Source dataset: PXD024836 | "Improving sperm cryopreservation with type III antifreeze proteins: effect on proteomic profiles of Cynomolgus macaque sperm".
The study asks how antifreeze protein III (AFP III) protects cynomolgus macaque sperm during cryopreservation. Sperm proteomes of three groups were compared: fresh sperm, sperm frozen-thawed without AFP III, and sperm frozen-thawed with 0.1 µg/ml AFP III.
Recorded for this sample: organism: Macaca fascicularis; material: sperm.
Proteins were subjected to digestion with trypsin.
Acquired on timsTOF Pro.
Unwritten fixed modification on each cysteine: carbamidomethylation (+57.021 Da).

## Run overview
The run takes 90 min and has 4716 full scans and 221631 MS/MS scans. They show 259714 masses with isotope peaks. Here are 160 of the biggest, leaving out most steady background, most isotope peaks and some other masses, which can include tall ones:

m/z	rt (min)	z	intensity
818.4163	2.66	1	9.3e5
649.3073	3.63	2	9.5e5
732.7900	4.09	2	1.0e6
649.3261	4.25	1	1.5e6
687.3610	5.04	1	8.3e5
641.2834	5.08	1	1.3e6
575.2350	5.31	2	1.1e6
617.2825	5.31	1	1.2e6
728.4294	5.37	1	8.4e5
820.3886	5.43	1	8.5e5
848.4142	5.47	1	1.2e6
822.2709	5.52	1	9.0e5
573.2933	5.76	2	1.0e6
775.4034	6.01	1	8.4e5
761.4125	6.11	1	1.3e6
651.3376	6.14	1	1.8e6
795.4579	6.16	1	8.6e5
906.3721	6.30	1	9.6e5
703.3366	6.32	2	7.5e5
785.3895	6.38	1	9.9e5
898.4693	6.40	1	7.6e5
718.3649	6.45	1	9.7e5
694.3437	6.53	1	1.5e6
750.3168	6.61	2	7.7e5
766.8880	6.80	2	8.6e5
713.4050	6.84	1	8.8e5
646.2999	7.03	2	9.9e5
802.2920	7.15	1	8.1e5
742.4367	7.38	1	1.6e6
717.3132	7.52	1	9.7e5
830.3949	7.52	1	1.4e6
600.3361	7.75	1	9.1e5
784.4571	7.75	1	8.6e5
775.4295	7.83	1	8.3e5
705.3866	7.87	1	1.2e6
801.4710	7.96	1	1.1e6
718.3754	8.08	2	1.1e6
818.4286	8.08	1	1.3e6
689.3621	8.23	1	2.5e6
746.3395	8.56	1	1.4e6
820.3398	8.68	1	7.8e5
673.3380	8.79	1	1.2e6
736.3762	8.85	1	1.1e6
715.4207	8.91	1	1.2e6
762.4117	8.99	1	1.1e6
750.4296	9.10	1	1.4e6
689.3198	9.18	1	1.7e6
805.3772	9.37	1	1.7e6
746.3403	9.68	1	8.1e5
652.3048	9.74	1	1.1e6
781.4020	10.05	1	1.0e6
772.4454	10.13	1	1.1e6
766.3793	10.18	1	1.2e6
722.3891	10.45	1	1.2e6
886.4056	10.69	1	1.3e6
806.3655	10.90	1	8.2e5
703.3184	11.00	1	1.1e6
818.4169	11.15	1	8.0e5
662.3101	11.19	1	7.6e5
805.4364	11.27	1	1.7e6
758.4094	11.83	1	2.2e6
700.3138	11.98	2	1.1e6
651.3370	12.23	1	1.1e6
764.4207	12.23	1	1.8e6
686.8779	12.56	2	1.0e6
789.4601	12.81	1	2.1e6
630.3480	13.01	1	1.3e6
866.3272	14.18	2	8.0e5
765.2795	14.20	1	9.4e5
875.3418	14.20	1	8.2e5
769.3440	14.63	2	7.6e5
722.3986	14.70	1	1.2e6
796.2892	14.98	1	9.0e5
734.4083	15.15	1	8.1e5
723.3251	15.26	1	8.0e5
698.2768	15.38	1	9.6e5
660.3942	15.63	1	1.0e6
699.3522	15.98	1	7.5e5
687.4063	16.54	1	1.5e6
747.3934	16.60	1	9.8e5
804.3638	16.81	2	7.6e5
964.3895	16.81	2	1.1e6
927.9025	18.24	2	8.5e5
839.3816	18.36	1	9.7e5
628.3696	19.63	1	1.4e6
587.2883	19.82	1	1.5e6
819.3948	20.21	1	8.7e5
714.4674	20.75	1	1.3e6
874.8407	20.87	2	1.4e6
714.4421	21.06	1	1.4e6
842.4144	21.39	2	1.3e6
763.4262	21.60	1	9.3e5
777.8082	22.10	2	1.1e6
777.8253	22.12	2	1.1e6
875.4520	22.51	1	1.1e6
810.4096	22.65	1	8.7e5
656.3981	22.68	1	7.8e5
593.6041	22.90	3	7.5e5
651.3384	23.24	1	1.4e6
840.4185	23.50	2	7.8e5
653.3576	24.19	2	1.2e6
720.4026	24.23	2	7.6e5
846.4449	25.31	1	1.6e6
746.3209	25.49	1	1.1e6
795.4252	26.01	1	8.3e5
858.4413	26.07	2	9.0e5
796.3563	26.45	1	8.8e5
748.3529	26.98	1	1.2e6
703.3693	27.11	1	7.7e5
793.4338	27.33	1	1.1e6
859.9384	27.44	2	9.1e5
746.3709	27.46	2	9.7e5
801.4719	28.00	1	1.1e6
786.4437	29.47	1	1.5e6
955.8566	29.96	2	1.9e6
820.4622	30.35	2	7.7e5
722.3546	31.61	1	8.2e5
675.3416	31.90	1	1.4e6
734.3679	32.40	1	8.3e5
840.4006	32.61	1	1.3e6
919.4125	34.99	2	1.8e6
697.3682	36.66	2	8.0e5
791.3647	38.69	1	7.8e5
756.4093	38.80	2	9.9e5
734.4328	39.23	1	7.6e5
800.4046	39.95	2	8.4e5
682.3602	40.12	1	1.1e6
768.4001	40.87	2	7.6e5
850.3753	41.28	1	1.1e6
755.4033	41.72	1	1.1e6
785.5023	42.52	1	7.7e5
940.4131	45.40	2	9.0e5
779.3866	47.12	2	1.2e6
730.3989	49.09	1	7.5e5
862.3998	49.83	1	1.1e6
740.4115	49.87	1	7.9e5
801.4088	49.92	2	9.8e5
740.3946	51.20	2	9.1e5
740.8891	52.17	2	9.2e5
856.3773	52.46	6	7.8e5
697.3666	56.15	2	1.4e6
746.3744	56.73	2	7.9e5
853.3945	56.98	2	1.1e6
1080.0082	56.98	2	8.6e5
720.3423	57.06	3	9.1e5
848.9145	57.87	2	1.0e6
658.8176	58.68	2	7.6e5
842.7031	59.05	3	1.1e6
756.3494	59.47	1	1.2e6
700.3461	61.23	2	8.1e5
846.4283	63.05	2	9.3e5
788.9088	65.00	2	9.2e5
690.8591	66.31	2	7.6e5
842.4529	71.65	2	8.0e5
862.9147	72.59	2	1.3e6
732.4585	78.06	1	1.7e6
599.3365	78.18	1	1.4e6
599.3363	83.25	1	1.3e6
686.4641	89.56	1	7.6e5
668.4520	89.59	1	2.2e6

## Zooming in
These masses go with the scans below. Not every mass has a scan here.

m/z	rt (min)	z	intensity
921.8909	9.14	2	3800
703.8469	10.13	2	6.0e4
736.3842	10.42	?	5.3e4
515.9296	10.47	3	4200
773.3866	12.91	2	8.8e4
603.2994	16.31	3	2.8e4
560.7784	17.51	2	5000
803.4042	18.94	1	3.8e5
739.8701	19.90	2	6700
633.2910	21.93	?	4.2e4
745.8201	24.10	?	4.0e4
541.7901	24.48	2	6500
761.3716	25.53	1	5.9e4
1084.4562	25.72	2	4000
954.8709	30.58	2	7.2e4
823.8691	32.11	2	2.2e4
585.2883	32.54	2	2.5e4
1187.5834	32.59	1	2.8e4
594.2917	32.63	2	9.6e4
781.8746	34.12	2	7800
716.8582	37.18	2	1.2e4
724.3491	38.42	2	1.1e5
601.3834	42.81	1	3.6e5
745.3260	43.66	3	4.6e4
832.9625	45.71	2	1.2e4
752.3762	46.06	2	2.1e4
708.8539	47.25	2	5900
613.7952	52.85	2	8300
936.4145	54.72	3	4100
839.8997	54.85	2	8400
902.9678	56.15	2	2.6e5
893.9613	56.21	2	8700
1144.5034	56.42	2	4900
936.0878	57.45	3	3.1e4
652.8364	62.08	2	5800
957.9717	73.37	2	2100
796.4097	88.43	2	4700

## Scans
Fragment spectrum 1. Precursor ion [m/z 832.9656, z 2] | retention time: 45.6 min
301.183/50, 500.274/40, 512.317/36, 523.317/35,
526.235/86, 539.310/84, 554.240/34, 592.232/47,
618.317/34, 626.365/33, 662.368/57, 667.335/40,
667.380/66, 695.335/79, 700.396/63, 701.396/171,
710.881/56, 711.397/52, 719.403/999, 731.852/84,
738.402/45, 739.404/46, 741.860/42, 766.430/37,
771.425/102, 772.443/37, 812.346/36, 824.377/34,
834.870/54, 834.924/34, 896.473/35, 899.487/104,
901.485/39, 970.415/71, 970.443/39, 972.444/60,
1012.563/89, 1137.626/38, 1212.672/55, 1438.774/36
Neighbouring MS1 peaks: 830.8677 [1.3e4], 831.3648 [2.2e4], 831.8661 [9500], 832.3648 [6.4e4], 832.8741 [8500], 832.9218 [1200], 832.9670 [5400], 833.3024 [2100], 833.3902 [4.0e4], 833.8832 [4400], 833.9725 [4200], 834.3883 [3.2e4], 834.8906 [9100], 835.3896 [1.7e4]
Fragment matches: 301.183 y3 +PGK | 500.274 y5 +QA | 700.396 y7 +SL | 771.425 y8 +A | 899.487 y9 +Q | 1012.563 y10 +L | 1212.672 y12 +SL | 719.403 y14++ +PQ | 766.430 b7 | 662.368 y13-NH3++ | 710.881 y14-NH3++ | 539.310 PQSLL internal
Assignment: VQPQSLLQASLQAPGK
Probability: 0.99

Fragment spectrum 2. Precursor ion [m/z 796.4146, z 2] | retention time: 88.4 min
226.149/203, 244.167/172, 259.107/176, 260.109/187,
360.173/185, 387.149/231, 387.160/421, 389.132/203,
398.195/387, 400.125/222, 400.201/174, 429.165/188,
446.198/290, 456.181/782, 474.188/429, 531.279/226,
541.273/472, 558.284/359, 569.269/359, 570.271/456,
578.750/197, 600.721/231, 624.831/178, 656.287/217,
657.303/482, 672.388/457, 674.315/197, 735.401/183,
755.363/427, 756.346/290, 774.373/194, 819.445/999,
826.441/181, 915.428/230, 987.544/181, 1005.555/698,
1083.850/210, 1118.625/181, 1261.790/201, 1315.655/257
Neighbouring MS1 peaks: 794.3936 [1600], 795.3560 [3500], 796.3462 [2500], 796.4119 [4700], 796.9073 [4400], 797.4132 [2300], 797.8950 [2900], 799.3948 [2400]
Fragment matches: 244.167 y2 +PK | 672.388 y6 | 819.445 y7 +F | 1005.555 y9 +SV | 1118.625 y10 +L | 259.107 b2 +[Glu->pyro-Glu]-EF | 387.160 b3 +Q | 474.188 b4 +S | 674.315 b6 +LS | 987.544 y9-H2O | 456.181 b4-H2O | 569.269 b5-H2O | 656.287 b6-H2O | 755.363 b7-H2O | 756.346 b7-NH3 | 446.198 a4
Assignment: [Glu->pyro-Glu]-EFQSLSVFIDSIPK
Probability: 0.75

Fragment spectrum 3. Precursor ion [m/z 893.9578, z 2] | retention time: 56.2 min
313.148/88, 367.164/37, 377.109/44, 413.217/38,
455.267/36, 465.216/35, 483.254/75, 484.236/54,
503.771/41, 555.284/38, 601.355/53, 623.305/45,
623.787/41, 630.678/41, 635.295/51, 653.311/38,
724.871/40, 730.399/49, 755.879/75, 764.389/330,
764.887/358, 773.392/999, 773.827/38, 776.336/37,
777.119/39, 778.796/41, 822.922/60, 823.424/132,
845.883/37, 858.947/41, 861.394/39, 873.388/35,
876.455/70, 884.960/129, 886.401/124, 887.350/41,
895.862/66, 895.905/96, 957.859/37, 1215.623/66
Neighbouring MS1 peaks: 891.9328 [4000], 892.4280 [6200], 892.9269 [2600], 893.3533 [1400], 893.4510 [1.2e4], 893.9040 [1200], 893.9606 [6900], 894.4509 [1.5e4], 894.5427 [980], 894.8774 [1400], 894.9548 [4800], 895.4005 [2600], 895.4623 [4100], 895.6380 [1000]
Fragment matches: 601.355 y5 | 730.399 y6 +E | 724.871 y14++ | 773.392 y15++ +P | 822.922 y16++ +V | 483.254 b6 | 1215.623 y11-H2O | 764.389 y15-H2O++ | 764.887 y15-NH3++ | 623.305 b8-H2O | 876.455 b11-H2O | 884.960 precursor-H2O++ | 313.148 PSGA internal
Assignment: AAVPSGAST[Dehydrated]GIYEALELR
Probability: 0.20
Competing matches: AAVPSGAS[Dehydrated]TGIYEALELR (prob. 0.15)

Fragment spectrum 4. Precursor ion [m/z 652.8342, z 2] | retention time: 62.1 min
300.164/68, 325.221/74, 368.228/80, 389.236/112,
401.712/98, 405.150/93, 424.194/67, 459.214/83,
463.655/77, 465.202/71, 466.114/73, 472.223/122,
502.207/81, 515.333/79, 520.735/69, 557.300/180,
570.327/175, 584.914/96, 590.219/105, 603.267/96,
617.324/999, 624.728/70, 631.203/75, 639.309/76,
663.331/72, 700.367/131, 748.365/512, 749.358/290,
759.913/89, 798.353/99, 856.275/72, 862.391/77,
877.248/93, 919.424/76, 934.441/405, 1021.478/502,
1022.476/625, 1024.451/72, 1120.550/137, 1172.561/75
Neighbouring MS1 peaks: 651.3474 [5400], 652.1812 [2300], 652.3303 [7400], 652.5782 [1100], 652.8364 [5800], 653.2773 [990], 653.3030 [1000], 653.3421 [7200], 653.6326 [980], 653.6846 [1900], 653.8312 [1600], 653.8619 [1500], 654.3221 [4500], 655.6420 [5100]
Fragment matches: 389.236 y3 +LEK | 617.324 y5 +PM | 748.365 y6 +M | 934.441 y7 +W | 1021.478 y8 +S | 1120.550 y9 +V | 557.300 b5 | 300.164 y5-H2O++ | 459.214 y7-NH3++ | 502.207 SWMP internal | 1022.476 y8 isotope
Assignment: LAVSWMPMLEK
Probability: 0.99

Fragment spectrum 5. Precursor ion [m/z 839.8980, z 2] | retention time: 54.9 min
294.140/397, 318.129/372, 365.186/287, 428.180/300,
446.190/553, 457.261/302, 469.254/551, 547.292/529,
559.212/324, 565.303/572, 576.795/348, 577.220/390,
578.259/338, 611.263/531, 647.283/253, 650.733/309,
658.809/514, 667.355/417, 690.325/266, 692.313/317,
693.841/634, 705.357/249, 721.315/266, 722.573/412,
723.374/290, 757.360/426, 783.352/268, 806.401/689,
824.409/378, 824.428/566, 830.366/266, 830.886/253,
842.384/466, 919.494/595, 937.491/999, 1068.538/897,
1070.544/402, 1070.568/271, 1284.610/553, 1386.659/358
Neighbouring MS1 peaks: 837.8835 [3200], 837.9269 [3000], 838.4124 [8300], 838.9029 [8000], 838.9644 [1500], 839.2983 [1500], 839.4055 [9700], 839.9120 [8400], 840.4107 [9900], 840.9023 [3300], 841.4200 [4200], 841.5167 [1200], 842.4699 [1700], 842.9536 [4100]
Fragment matches: 294.140 y2 +QF | 611.263 y5 +TDT | 365.186 b3 +NLH | 565.303 b5 +SI | 723.374 b7 +TG | 824.409 b8 +T | 937.491 b9 +L | 469.254 b9++ | 1068.538 b10 +M | 1284.610 b12 +TD | 757.360 b14++ +TQ | 547.292 b5-H2O | 705.357 b7-H2O | 806.401 b8-H2O | 919.494 b9-H2O | 830.886 precursor-H2O++ | 318.129 TDT internal
Assignment: NLHSITGTLMTDTQF
Probability: 0.99

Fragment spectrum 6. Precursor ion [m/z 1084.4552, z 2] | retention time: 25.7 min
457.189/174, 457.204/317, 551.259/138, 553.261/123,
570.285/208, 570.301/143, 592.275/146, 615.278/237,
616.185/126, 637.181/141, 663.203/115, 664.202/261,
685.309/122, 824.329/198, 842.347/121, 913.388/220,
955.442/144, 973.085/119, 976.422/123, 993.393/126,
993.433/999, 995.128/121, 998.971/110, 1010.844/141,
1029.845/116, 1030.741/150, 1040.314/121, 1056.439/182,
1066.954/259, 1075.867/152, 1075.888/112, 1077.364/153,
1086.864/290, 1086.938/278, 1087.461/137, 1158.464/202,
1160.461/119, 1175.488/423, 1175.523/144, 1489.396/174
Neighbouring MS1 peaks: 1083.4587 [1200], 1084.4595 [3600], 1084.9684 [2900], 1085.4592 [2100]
Fragment matches: 551.259 y5 | 993.433 y9 | 913.388 y17++ | 457.204 b4 | 570.285 b5 +L | 685.309 b6 +D | 1175.488 b11 | 976.422 y9-NH3 | 553.261 b5-NH3 | 842.347 b8-NH3 | 1158.464 b11-NH3
Assignment: NDLNLDSSCGVPEESTSSEK
Probability: 0.90

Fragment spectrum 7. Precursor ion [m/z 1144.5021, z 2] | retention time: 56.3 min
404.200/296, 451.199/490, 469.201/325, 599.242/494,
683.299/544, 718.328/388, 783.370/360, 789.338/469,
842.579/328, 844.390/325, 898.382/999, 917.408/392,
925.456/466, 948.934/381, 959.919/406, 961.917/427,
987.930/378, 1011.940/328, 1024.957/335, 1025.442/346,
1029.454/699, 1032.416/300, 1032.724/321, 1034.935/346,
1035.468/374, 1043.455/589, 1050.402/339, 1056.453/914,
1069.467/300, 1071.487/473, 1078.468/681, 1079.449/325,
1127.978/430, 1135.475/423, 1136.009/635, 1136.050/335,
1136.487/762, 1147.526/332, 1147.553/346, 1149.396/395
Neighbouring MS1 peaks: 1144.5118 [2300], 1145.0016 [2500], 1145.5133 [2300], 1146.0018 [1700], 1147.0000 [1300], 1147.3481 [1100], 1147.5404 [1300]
Fragment matches: 599.242 y5 | 898.382 y8 +EGI | 683.299 b6 | 1078.468 b20++ | 1043.455 y19-NH3++ | 1069.467 b20-H2O++ | 1136.009 precursor-NH3++
Assignment: GQERPDDFTASVSEGIMTYAN
Probability: 0.40

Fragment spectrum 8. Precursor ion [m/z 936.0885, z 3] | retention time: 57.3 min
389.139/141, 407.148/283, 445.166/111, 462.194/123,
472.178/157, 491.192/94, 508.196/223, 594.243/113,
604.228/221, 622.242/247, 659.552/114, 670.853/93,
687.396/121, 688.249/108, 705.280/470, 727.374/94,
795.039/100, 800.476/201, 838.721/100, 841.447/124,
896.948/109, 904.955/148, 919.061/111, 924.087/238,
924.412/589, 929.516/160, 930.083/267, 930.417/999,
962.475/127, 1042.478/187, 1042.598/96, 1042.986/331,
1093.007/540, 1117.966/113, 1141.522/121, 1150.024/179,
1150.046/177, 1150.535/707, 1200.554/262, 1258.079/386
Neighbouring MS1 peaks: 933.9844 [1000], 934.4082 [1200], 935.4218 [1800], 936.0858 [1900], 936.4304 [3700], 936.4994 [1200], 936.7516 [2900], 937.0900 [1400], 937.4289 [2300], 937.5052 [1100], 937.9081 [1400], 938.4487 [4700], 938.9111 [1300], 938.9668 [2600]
Fragment matches: 687.396 y6 | 800.476 y7 +L | 929.516 y8 +E | 1042.598 y9 +L | 727.374 y12++ +NHC | 904.955 y15++ +QNL | 962.475 y16++ +D | 1042.478 y17++ +C | 1093.007 y18++ +T | 1150.046 y19++ +N | 1200.554 y20++ +T | 838.721 y21+++ +N | 407.148 b3 +EYN | 508.196 b4 +T | 622.242 b5 +N | 1141.522 y19-NH3++ | 389.139 b3-H2O | 604.228 b5-H2O | 705.280 b6-H2O | 594.243 a5 | 930.083 precursor-H2O+++ | 930.417 precursor-NH3+++ | 1042.986 y17++ isotope
Assignment: EYNTNTCDQNLNHCLELIEQVAK
Probability: 0.99

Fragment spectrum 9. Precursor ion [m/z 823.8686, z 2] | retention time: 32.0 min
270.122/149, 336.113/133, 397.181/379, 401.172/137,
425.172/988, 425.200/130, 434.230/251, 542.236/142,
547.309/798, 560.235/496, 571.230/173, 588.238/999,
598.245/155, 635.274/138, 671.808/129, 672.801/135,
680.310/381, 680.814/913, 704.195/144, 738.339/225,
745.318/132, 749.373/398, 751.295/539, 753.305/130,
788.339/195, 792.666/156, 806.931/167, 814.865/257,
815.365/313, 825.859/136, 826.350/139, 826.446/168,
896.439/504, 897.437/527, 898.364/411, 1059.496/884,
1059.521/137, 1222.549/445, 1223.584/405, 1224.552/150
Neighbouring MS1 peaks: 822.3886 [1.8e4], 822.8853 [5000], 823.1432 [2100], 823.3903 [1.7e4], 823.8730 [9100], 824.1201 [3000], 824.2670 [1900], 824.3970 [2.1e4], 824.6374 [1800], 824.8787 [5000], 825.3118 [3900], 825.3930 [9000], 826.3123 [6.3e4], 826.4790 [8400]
Fragment matches: 434.230 y4 | 547.309 y5 +L | 749.373 y7 +SD | 896.439 y8 +F | 1059.496 y9 +Y | 1222.549 y10 +Y | 680.310 y11++ +H | 788.339 y13++ +TD | 425.172 b4 | 588.238 b5 +Y | 751.295 b6 +Y | 898.364 b7 +F | 671.808 y11-NH3++ | 598.245 b10-H2O++ | 397.181 a4 | 814.865 precursor-H2O++ | 815.365 precursor-NH3++ | 897.437 y8 isotope
Assignment: ATDHYYFSDLTTGR
Probability: 0.90

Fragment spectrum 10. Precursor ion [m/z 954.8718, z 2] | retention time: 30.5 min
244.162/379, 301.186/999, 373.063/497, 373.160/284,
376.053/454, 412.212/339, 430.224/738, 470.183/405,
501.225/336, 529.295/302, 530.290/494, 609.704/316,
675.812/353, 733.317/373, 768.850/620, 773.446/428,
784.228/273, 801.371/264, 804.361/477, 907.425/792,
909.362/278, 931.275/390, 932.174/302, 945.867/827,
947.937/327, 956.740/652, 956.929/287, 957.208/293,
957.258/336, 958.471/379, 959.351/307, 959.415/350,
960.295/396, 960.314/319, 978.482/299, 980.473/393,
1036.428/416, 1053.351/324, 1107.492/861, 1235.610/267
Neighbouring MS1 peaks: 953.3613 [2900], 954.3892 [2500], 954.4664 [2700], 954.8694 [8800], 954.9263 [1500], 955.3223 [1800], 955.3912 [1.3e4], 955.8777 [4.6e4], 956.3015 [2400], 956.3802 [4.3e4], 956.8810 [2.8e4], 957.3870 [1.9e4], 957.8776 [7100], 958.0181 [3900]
Fragment matches: none
Assignment: unassigned

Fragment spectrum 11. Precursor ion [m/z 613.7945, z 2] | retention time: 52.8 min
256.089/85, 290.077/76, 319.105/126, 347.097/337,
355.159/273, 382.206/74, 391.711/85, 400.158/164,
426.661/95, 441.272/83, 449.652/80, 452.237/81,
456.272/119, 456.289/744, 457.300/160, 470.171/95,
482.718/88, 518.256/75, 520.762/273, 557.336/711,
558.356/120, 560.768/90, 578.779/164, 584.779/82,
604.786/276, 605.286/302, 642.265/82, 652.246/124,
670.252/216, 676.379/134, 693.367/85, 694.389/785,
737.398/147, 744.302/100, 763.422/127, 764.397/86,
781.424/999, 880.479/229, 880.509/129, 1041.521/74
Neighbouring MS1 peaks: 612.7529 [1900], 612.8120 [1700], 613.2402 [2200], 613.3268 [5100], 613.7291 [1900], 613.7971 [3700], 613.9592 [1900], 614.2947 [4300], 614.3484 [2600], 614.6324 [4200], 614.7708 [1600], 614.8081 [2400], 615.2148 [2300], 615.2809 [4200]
Fragment matches: 456.289 y4 | 557.336 y5 +T | 694.389 y6 +H | 781.424 y7 +S | 880.479 y8 +V | 520.762 y9++ +C | 347.097 b3 +ADC | 670.252 b6 +VSH | 676.379 y6-H2O | 763.422 y7-H2O | 764.397 y7-NH3 | 382.206 y7-H2O++ | 652.246 b6-H2O | 319.105 a3 | 604.786 precursor-H2O++ | 605.286 precursor-NH3++
Assignment: ADCVSHTPALR
Probability: 0.99

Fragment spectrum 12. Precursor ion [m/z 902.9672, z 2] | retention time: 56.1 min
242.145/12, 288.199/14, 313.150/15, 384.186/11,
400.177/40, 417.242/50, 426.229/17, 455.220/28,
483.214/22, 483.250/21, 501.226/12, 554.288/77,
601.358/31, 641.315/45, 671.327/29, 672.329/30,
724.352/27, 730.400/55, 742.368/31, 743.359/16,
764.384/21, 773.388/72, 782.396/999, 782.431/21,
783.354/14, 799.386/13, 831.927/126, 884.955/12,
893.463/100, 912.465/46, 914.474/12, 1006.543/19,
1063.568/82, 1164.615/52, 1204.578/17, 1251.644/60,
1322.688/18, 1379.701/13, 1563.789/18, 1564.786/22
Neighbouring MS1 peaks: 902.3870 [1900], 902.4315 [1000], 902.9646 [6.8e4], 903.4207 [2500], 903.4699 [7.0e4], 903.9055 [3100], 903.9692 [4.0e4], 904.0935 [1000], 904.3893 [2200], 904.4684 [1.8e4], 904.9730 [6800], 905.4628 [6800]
Fragment matches: 288.199 y2 +LR | 417.242 y3 +E | 601.358 y5 +AL | 730.400 y6 +E | 893.463 y7 +Y | 1006.543 y8 +I | 1063.568 y9 +G | 1164.615 y10 +T | 1251.644 y11 +S | 1322.688 y12 +A | 1379.701 y13 +G | 1563.789 y15 +PS | 782.396 y15++ | 831.927 y16++ +V | 242.145 b3 +AAV | 426.229 b5 +PS | 483.250 b6 +G | 554.288 b7 +A | 641.315 b8 +S | 742.368 b9 +T | 799.386 b10 +G | 912.465 b11 +I | 1204.578 b13 +YE | 773.388 y15-H2O++ | 724.352 b9-H2O | 400.177 PSGAS internal | 501.226 PSGAST internal | 1564.786 y15 isotope
Assignment: AAVPSGASTGIYEALELR
Probability: 0.99

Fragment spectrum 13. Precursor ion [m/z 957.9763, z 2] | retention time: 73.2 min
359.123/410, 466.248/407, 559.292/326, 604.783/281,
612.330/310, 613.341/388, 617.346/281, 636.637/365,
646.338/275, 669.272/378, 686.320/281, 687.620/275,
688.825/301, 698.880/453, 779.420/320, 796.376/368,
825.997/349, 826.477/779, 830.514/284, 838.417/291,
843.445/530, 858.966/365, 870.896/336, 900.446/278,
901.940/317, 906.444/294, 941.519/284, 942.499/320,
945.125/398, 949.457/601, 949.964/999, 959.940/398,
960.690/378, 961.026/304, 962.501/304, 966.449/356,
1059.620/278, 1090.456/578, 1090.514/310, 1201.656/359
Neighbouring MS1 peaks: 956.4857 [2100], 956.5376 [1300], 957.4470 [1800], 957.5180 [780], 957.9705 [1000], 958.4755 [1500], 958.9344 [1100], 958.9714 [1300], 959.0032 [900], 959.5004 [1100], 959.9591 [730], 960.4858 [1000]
Fragment matches: 826.477 y7 | 1201.656 y10 +FID | 843.445 y14++ | 359.123 b3 +NDE
Assignment: NDEIQNFIDTLNHTLK
Probability: 0.90

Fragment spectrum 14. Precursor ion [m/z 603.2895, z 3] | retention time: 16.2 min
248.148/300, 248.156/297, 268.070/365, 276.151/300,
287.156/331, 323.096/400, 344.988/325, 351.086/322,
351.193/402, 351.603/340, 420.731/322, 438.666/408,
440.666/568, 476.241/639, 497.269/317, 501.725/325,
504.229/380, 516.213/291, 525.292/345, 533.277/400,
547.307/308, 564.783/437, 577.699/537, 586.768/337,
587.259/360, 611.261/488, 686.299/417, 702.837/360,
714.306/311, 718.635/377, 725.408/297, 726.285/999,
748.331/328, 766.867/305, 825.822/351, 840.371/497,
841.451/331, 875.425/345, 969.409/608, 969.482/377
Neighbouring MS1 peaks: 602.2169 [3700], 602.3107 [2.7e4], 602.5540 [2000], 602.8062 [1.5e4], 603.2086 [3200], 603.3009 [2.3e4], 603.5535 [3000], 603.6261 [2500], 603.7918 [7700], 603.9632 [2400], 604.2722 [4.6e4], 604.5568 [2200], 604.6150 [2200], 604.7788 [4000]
Fragment matches: none
Assignment: no peptide assigned

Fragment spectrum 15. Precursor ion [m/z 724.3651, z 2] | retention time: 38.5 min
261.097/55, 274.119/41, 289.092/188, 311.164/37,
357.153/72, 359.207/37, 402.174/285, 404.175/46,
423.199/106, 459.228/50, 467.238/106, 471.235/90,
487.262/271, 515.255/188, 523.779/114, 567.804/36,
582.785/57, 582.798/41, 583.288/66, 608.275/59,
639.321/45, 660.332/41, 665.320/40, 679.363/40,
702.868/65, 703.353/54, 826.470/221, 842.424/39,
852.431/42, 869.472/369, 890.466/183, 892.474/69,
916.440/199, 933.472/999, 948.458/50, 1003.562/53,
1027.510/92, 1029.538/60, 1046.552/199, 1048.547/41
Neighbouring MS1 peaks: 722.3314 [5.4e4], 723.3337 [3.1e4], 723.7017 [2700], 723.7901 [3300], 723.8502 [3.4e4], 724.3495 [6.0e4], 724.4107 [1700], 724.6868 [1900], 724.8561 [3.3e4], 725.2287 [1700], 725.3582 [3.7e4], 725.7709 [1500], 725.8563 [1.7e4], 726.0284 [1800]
Fragment matches: 423.199 y3 +TM[Oxidation]R | 665.320 y5 +IE | 933.472 y7 +PK[Carbamyl] | 467.238 y7++ | 1046.552 y8 +L | 523.779 y8++ | 660.332 y10++ +CL | 289.092 b3 +GAC | 402.174 b4 +L | 515.255 b5 +L | 869.472 y7-CH4SO | 916.440 y7-NH3 | 1029.538 y8-NH3 | 261.097 a3 | 487.262 a5 | 274.119 CL internal
Assignment: GACLLPK[Carbamyl]IETM[Oxidation]R
Probability: 0.85

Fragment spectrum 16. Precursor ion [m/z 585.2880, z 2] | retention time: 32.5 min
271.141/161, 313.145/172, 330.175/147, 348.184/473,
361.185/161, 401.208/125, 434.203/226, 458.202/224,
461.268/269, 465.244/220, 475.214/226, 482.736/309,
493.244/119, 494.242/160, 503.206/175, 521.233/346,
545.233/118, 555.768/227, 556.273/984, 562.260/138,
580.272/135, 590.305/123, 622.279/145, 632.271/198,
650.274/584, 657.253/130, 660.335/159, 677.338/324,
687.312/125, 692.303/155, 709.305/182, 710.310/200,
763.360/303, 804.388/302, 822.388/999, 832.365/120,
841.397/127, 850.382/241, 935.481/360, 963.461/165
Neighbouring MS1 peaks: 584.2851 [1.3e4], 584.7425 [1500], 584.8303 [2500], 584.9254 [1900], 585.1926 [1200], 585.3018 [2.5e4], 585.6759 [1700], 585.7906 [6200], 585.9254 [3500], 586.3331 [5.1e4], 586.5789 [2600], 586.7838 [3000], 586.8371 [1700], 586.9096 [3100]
Fragment matches: none
Assignment: unknown

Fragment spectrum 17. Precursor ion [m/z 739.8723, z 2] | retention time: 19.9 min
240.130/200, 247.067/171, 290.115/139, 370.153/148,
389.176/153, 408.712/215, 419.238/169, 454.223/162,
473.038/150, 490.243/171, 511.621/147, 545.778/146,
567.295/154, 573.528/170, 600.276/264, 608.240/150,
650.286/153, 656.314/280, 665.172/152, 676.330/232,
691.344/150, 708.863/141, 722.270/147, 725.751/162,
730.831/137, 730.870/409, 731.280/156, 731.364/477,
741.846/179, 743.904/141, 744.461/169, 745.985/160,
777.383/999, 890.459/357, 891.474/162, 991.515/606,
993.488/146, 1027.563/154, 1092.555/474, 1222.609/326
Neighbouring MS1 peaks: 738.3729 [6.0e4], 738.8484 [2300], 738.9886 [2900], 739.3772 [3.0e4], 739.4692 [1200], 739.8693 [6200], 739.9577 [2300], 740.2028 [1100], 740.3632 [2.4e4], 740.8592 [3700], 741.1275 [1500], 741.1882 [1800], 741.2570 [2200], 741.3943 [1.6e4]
Fragment matches: 419.238 y3 +MLR | 676.330 y5 +QE | 777.383 y6 +T | 890.459 y7 +L | 991.515 y8 +T | 1092.555 y9 +T | 240.130 b2-H2O | 370.153 b3-NH3 | 730.870 precursor-H2O++ | 731.364 precursor-NH3++
Assignment: KEETTLTQEMLR
Probability: 0.90

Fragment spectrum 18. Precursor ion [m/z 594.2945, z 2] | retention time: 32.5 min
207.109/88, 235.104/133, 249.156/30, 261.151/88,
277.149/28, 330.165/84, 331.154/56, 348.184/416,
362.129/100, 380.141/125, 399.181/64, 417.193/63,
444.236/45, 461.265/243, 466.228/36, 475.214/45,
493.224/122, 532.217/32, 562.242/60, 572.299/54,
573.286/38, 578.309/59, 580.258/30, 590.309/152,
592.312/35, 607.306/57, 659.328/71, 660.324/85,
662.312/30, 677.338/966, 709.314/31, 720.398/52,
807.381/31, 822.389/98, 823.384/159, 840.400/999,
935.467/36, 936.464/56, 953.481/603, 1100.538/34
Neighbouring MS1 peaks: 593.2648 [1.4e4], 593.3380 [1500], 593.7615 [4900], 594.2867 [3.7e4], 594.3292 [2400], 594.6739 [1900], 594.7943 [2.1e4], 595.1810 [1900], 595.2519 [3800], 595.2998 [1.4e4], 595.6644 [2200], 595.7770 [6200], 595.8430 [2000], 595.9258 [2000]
Fragment matches: 261.151 y2 +NK | 348.184 y3 +S | 461.265 y4 +L | 590.309 y5 +E | 677.338 y6 +S | 953.481 y8 +LY | 1100.538 y9 +F | 235.104 b2 +SF | 840.400 b7 | 331.154 y3-NH3 | 444.236 y4-NH3 | 572.299 y5-H2O | 573.286 y5-NH3 | 659.328 y6-H2O | 330.165 y6-H2O++ | 935.467 y8-H2O | 936.464 y8-NH3 | 709.314 b6-H2O | 822.389 b7-H2O | 207.109 a2 | 249.156 LY-CO internal | 277.149 LY internal | 362.129 YSE-H2O internal | 380.141 YSE internal | 417.193 SELS internal | 493.224 LYSE internal
Assignment: SFLYSELSNK
Probability: 0.99

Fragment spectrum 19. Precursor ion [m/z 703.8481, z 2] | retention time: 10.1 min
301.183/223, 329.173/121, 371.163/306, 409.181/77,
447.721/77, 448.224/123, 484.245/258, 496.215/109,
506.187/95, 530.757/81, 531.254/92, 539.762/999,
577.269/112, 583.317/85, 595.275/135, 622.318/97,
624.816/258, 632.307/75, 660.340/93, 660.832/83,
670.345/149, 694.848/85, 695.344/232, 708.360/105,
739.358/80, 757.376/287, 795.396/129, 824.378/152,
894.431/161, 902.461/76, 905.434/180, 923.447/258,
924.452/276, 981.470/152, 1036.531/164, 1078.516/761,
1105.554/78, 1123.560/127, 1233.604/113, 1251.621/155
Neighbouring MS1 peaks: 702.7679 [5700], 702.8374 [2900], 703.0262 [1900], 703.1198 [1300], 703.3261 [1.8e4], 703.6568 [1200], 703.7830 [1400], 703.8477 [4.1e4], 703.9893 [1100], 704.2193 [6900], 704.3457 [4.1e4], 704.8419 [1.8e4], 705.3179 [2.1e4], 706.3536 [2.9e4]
Fragment matches: 371.163 y3 +SQH | 484.245 y4 +I | 583.317 y5 +V | 670.345 y6 +S | 757.376 y7 +S | 894.431 y8 +H | 447.721 y8++ | 981.470 y9 +S | 1078.516 y10 +P | 539.762 y10++ | 624.816 y12++ +GL | 824.378 b9 | 923.447 b10 +V | 1036.531 b11 +I | 1123.560 b12 +S | 1251.621 b13 +Q | 530.757 y10-H2O++ | 531.254 y10-NH3++ | 632.307 b7-H2O | 905.434 b10-H2O | 1105.554 b12-H2O | 1233.604 b13-H2O | 694.848 precursor-H2O++ | 409.181 PSHS internal | 595.275 PSHSSV internal | 924.452 b10 isotope
Assignment: SAGLPSHSSVISQH
Probability: 0.99

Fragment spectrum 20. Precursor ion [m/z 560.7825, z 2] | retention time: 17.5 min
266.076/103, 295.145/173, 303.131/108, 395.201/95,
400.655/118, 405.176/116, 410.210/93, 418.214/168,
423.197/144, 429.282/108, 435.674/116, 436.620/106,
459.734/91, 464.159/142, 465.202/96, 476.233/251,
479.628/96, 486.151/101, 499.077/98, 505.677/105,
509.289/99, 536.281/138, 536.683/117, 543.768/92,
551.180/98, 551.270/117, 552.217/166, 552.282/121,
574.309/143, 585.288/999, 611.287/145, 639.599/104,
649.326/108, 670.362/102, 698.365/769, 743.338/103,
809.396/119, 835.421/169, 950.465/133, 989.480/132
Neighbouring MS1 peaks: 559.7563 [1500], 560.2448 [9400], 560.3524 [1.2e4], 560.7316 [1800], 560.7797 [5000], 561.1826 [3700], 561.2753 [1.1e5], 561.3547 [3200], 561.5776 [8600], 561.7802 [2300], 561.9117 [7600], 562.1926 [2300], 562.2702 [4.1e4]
Fragment matches: 585.288 y4 | 698.365 y5 +I | 835.421 y6 +H | 418.214 y6++ | 950.465 y7 +D | 423.197 b4 | 536.281 b5 +I | 809.396 b7 +CI | 295.145 y2-NH3 | 395.201 a4 | 552.282 precursor-NH3++
Assignment: GIDHICIHR
Probability: 0.99

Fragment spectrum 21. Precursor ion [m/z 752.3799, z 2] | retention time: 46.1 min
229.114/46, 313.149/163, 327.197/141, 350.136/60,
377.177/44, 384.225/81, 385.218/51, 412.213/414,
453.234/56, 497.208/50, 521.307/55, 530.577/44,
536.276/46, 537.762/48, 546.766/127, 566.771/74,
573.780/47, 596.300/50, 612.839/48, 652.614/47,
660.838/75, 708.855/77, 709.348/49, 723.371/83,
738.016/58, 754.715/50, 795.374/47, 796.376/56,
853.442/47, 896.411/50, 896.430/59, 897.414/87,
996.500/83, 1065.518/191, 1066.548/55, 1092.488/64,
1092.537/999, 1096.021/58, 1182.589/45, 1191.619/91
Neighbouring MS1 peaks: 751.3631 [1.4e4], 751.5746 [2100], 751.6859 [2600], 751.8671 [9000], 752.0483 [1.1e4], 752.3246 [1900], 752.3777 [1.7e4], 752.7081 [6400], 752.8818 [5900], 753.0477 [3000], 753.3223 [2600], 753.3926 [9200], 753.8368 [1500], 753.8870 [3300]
Fragment matches: 536.276 y4 | 795.374 y6 +CV | 896.430 y7 +T | 1092.537 y9 +PV | 546.766 y9++ | 1191.619 y10 +V | 596.300 y10++ | 708.855 y12++ +PQ | 313.149 b3 +SPQ | 412.213 b4 +V | 1182.589 b11 | 537.762 y9-H2O++ | 1065.518 b10-H2O | 521.307 PQVPV internal
Assignment: SPQVPVTCVDVFR
Probability: 0.99

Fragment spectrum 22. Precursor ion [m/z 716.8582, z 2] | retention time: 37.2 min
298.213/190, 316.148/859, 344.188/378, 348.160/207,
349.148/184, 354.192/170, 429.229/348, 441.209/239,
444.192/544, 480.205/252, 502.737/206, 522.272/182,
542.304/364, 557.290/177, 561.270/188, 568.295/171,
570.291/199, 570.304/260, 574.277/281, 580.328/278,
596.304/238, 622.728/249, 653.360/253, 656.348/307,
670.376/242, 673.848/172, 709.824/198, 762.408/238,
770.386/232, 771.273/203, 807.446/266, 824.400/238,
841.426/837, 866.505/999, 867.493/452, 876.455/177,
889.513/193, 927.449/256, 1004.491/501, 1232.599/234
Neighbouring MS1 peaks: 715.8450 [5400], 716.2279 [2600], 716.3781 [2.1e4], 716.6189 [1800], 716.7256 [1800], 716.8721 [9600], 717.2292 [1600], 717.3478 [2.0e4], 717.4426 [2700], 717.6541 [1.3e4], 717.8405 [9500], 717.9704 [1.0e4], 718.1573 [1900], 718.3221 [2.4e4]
Fragment matches: 444.192 y3 +HCK | 656.348 y5 +VI | 770.386 y6 +N | 841.426 y7 +A | 1004.491 y8 +Y | 1232.599 y10 +DL | 316.148 b3 +SLD | 429.229 b4 +L | 824.400 y7-NH3 | 574.277 b5-H2O | 349.148 YAN internal
Assignment: SLDLYANVIHCK
Probability: 0.99

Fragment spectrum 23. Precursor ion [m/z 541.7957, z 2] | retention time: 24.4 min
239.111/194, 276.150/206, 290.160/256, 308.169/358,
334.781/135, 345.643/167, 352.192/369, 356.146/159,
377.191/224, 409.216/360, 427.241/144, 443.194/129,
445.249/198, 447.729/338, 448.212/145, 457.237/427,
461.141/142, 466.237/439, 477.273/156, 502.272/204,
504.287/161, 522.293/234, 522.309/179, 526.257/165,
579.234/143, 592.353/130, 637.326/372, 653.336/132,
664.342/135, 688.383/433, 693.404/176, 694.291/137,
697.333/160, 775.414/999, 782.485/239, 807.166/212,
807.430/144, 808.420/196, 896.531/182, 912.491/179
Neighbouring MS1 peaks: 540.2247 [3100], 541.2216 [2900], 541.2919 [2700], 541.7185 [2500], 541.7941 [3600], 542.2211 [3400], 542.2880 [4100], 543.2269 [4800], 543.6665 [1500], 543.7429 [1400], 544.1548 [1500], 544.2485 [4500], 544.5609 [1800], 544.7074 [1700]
Fragment matches: 276.150 y2 +EK | 688.383 y6 | 775.414 y7 +S | 308.169 b3 +GIH | 466.237 b5 +SA | 807.430 b8 +LLD | 447.729 y8-H2O++ | 290.160 b3-H2O | 377.191 b4-H2O | 409.216 IHSA internal
Assignment: GIHSALLDEK
Probability: 0.90

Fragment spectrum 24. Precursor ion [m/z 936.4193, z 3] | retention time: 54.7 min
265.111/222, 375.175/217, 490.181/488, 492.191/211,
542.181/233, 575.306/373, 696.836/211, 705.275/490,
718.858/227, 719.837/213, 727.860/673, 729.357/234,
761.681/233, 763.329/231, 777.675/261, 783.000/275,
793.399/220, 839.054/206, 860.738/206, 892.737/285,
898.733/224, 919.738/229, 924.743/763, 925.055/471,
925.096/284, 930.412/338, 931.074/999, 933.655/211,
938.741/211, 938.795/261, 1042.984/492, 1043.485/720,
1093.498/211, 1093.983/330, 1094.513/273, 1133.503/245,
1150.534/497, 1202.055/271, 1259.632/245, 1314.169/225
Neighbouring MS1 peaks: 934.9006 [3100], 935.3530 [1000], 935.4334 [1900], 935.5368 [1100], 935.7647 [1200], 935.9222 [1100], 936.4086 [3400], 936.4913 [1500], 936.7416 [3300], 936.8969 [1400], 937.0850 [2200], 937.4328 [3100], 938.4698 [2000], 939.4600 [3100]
Fragment matches: 575.306 y5 | 727.860 y12++ | 1042.984 y17++ | 1093.498 y18++ +T | 1150.534 y19++ +N | 839.054 y21+++ +NT | 718.858 y12-H2O++ | 490.181 b4-H2O | 705.275 b6-H2O | 930.412 precursor-H2O+++ | 1043.485 y17++ isotope
Assignment: EYNTNTCDQNLNHCLELIEQ[Deamidated]VAK
Probability: 0.40

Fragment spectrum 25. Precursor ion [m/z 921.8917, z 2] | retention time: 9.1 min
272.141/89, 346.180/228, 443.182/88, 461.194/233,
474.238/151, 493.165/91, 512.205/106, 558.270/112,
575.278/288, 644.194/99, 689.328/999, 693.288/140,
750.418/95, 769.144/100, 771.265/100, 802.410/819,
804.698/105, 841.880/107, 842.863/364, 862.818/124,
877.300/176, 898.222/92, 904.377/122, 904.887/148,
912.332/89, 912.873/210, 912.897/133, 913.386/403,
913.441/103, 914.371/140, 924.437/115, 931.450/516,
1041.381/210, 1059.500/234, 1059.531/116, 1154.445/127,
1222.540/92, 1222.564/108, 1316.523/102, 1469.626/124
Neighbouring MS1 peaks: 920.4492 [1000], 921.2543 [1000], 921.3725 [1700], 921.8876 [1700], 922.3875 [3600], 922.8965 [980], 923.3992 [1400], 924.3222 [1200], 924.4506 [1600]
Fragment matches: 346.180 y3 +GNR | 474.238 y4 +Q | 575.278 y5 +T | 689.328 y6 +N | 802.410 y7 +I | 931.450 y8 +E | 1059.500 y9 +Q | 1222.564 y10 +Y | 1469.626 y12 +SC | 842.863 y14++ +SQ | 461.194 b5 | 912.332 b8 +CYQ | 1041.381 b9 +E | 913.441 y8-H2O | 443.182 b5-H2O | 912.897 precursor-H2O++ | 913.386 precursor-NH3++
Assignment: SASQSCYQEINTQGNR
Probability: 0.99

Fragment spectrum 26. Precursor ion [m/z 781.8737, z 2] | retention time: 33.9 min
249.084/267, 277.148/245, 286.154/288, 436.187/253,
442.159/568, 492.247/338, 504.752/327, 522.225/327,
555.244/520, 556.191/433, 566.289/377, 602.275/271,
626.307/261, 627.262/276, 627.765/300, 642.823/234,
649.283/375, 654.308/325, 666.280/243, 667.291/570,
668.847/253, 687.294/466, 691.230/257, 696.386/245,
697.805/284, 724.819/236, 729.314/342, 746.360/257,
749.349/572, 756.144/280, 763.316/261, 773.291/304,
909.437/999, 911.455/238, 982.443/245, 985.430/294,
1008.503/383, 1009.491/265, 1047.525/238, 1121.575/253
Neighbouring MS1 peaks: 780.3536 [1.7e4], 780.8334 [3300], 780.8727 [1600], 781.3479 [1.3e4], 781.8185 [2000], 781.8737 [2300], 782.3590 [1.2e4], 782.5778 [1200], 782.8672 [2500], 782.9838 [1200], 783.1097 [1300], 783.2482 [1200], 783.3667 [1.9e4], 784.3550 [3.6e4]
Fragment matches: 566.289 y5 | 909.437 y8 +QNT | 1008.503 y9 +V | 504.752 y9++ | 1121.575 y10 +L | 642.823 y11++ +Y | 442.159 b3 +YDY | 555.244 b4 +L | 654.308 b5 +V
Assignment: YDYLVQNTSFANK
Probability: 0.80

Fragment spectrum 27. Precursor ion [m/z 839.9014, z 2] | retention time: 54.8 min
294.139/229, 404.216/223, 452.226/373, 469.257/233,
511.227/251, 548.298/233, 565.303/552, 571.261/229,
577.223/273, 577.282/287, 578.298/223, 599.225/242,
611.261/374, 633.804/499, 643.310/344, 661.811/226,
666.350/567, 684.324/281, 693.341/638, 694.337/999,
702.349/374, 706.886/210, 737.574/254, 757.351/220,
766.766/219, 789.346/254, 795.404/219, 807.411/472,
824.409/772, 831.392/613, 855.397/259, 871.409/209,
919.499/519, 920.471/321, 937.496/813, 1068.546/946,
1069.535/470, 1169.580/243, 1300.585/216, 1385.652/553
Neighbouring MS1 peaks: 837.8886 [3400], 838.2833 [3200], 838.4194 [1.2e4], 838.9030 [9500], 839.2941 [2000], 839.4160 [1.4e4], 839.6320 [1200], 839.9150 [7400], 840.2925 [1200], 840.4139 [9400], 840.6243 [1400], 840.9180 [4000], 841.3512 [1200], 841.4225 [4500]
Same precursor as scan 5 and at about the same time. The peaks in common include that scan's b5, b8, b9, b9++, b10, b14++, y2 and y5.
Fragment matches: 294.139 y2 +QF | 611.261 y5 +TDT | 855.397 y7 +LM | 452.226 b4 | 565.303 b5 +I | 666.350 b6 +T | 824.409 b8 +GT | 937.496 b9 +L | 469.257 b9++ | 1068.546 b10 +M | 1169.580 b11 +T | 1385.652 b13 +DT | 693.341 b13++ | 757.351 b14++ +Q | 807.411 b8-NH3 | 919.499 b9-H2O | 920.471 b9-NH3 | 633.804 b12-H2O++ | 684.324 b13-H2O++ | 831.392 precursor-NH3++
Assignment: NLHSITGTLMTDTQF
Probability: 0.99

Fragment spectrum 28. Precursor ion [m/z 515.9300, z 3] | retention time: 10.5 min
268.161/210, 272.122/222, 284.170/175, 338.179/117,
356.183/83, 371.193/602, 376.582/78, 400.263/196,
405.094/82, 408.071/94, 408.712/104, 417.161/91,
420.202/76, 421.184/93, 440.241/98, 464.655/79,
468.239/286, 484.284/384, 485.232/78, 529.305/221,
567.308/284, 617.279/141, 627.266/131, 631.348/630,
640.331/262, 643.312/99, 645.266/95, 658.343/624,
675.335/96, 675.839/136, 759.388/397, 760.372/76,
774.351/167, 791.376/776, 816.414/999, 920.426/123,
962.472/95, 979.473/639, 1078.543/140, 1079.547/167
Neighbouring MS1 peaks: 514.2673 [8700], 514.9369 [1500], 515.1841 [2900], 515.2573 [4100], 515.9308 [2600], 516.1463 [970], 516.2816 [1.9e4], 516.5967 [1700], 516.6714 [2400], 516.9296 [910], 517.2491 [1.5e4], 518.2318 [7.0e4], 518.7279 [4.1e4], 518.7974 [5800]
Fragment matches: 400.263 y3 +KPR | 529.305 y4 +E | 658.343 y5 +E | 759.388 y6 +T | 816.414 y7 +G | 408.712 y7++ | 979.473 y8 +Y | 1078.543 y9 +V | 675.335 y12++ +AAE | 268.161 b3 +PVA | 468.239 b5 +AE | 567.308 b6 +V | 640.331 y5-H2O | 371.193 y6-H2O++ | 272.122 AAE internal | 417.161 GTEE internal | 675.839 y12++ isotope | 1079.547 y9 isotope
Assignment: PVAAEVYGTEEKPR
Probability: 0.99

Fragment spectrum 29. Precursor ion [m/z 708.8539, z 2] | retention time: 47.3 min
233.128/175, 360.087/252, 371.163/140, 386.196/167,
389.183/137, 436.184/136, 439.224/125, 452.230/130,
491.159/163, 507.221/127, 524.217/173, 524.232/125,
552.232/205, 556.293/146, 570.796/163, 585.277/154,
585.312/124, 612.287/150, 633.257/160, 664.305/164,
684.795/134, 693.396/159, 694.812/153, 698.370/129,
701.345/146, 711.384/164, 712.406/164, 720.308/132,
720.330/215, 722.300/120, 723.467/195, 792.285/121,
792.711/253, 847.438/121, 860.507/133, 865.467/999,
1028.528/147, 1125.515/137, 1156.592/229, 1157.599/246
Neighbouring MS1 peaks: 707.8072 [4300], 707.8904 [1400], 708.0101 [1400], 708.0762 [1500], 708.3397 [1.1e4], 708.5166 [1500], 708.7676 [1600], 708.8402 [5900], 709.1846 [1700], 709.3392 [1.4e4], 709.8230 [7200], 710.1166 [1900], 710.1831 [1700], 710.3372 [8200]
Fragment matches: 865.467 y8 | 1028.528 y9 +Y | 1156.592 y10 +Q | 389.183 b3 +PYQ | 552.232 b4 +Y | 720.330 b6 +PA | 386.196 y3-H2O | 371.163 b3-H2O | 1125.515 b10-NH3 | 233.128 a2 | 1157.599 y10 isotope
Assignment: PYQYPALT[Dehydrated]PEQK
Probability: 0.25
Competing matches: PYQYPALTPE[Dehydrated]QK (prob. 0.15)

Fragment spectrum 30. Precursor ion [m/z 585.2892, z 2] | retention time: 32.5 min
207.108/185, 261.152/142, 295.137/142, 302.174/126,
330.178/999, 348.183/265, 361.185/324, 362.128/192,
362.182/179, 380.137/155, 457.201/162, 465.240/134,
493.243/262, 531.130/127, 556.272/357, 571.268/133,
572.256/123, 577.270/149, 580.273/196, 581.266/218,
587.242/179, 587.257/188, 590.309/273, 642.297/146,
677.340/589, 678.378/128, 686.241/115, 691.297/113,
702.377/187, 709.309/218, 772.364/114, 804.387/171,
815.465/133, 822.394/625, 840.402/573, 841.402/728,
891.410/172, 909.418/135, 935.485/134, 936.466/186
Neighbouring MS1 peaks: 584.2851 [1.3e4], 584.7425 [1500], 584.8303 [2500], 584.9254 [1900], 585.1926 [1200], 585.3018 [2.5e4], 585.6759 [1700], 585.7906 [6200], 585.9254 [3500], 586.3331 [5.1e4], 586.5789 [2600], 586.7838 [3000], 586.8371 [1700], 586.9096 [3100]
Relative to scan 18, the neutral mass is about 18.01 Da lighter. Shared peaks include scan 18's y2, y3, y5 and y6. Moved by the same mass: scan 18's b7 to 822.394.
Fragment matches: 261.152 y2 +NK | 348.183 y3 +S | 590.309 y5 +EL | 677.340 y6 +S | 840.402 y7 +Y | 330.178 b3 +S[Dehydrated]FL | 493.243 b4 +Y | 580.273 b5 +S | 709.309 b6 +E | 822.394 b7 +L | 909.418 b8 +S | 935.485 y8-H2O | 936.466 y8-NH3 | 691.297 b6-H2O | 804.387 b7-H2O | 891.410 b8-H2O
Assignment: S[Dehydrated]FLYSELSNK
Probability: 0.75

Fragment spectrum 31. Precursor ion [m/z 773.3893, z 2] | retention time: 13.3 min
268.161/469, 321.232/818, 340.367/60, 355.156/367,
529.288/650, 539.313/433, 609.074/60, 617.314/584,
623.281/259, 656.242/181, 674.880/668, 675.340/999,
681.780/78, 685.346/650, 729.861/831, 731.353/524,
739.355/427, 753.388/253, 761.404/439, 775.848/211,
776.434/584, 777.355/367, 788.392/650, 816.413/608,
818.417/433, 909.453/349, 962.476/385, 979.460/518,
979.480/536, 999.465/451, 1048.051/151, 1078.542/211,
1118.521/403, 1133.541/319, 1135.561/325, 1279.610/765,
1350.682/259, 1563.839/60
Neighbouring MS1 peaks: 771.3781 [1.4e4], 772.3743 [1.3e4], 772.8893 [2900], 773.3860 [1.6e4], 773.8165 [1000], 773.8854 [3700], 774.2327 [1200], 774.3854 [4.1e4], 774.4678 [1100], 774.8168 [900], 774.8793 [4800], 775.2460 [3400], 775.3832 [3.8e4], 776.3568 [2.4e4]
The same neutral mass as scan 28, at another charge, but 3 min later. Shared peaks include scan 28's b3, y7, y8, y9 and y12++.
Fragment matches: 816.413 y7 | 979.480 y8 +Y | 1078.542 y9 +V | 675.340 y12++ +AAE | 268.161 b3 +PVA | 962.476 y8-NH3 | 999.465 b10-H2O
Assignment: PVAAEVYGTEEKPR
Probability: 0.90

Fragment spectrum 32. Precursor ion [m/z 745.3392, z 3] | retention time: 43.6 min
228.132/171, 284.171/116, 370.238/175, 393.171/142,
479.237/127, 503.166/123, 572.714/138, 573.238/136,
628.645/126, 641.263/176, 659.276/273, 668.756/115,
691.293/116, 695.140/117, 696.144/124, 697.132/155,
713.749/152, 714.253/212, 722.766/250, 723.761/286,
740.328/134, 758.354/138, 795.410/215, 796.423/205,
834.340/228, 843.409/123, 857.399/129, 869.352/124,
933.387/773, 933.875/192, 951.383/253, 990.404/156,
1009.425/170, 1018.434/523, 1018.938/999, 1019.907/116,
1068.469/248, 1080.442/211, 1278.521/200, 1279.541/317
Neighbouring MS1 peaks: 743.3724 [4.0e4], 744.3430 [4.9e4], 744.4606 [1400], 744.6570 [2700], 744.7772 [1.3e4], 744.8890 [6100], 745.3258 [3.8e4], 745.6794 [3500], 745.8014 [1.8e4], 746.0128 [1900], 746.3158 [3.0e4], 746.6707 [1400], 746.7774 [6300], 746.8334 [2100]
Fragment matches: 284.171 y2 +HK | 691.293 y5 +EYD | 951.383 y7 +EM | 1278.521 y10 +AQQ | 869.352 y14++ | 933.387 y16++ +GA | 1018.434 y18++ +GL | 857.399 b9 | 1009.425 y18-H2O++ | 228.132 GLG internal | 1018.938 y18++ isotope
Assignment: VVGLGAACEVAQQEMEYDHK
Probability: 0.90

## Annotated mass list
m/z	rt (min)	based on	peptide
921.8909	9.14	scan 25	SASQSCYQEINTQGNR
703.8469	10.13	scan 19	SAGLPSHSSVISQH
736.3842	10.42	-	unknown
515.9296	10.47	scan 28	PVAAEVYGTEEKPR
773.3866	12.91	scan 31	PVAAEVYGTEEKPR
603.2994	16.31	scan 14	unknown
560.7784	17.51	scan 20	GIDHICIHR
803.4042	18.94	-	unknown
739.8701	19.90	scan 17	KEETTLTQEMLR
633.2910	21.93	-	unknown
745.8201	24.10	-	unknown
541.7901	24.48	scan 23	GIHSALLDEK
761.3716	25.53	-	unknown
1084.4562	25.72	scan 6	NDLNLDSSCGVPEESTSSEK
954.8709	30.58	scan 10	unknown
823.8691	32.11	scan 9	ATDHYYFSDLTTGR
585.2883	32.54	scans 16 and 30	S[Dehydrated]FLYSELSNK (uncertain)
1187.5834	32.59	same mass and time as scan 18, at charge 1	SFLYSELSNK
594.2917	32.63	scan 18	SFLYSELSNK
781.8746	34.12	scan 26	YDYLVQNTSFANK (uncertain)
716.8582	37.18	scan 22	SLDLYANVIHCK
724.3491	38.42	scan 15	GACLLPK[Carbamyl]IETM[Oxidation]R
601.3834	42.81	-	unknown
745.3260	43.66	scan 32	VVGLGAACEVAQQEMEYDHK
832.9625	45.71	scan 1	VQPQSLLQASLQAPGK
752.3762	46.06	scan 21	SPQVPVTCVDVFR
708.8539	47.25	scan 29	PYQYPALT[Dehydrated]PEQK (only a guess)
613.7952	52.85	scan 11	ADCVSHTPALR
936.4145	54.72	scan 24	EYNTNTCDQNLNHCLELIEQ[Deamidated]VAK (only a guess)
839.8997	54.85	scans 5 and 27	NLHSITGTLMTDTQF
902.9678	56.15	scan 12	AAVPSGASTGIYEALELR
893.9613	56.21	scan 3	AAVPSGAST[Dehydrated]GIYEALELR (only a guess)
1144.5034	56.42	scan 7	GQERPDDFTASVSEGIMTYAN (only a guess)
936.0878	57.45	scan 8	EYNTNTCDQNLNHCLELIEQVAK
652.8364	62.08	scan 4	LAVSWMPMLEK
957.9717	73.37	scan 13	NDEIQNFIDTLNHTLK
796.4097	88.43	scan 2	[Glu->pyro-Glu]-EFQSLSVFIDSIPK (uncertain)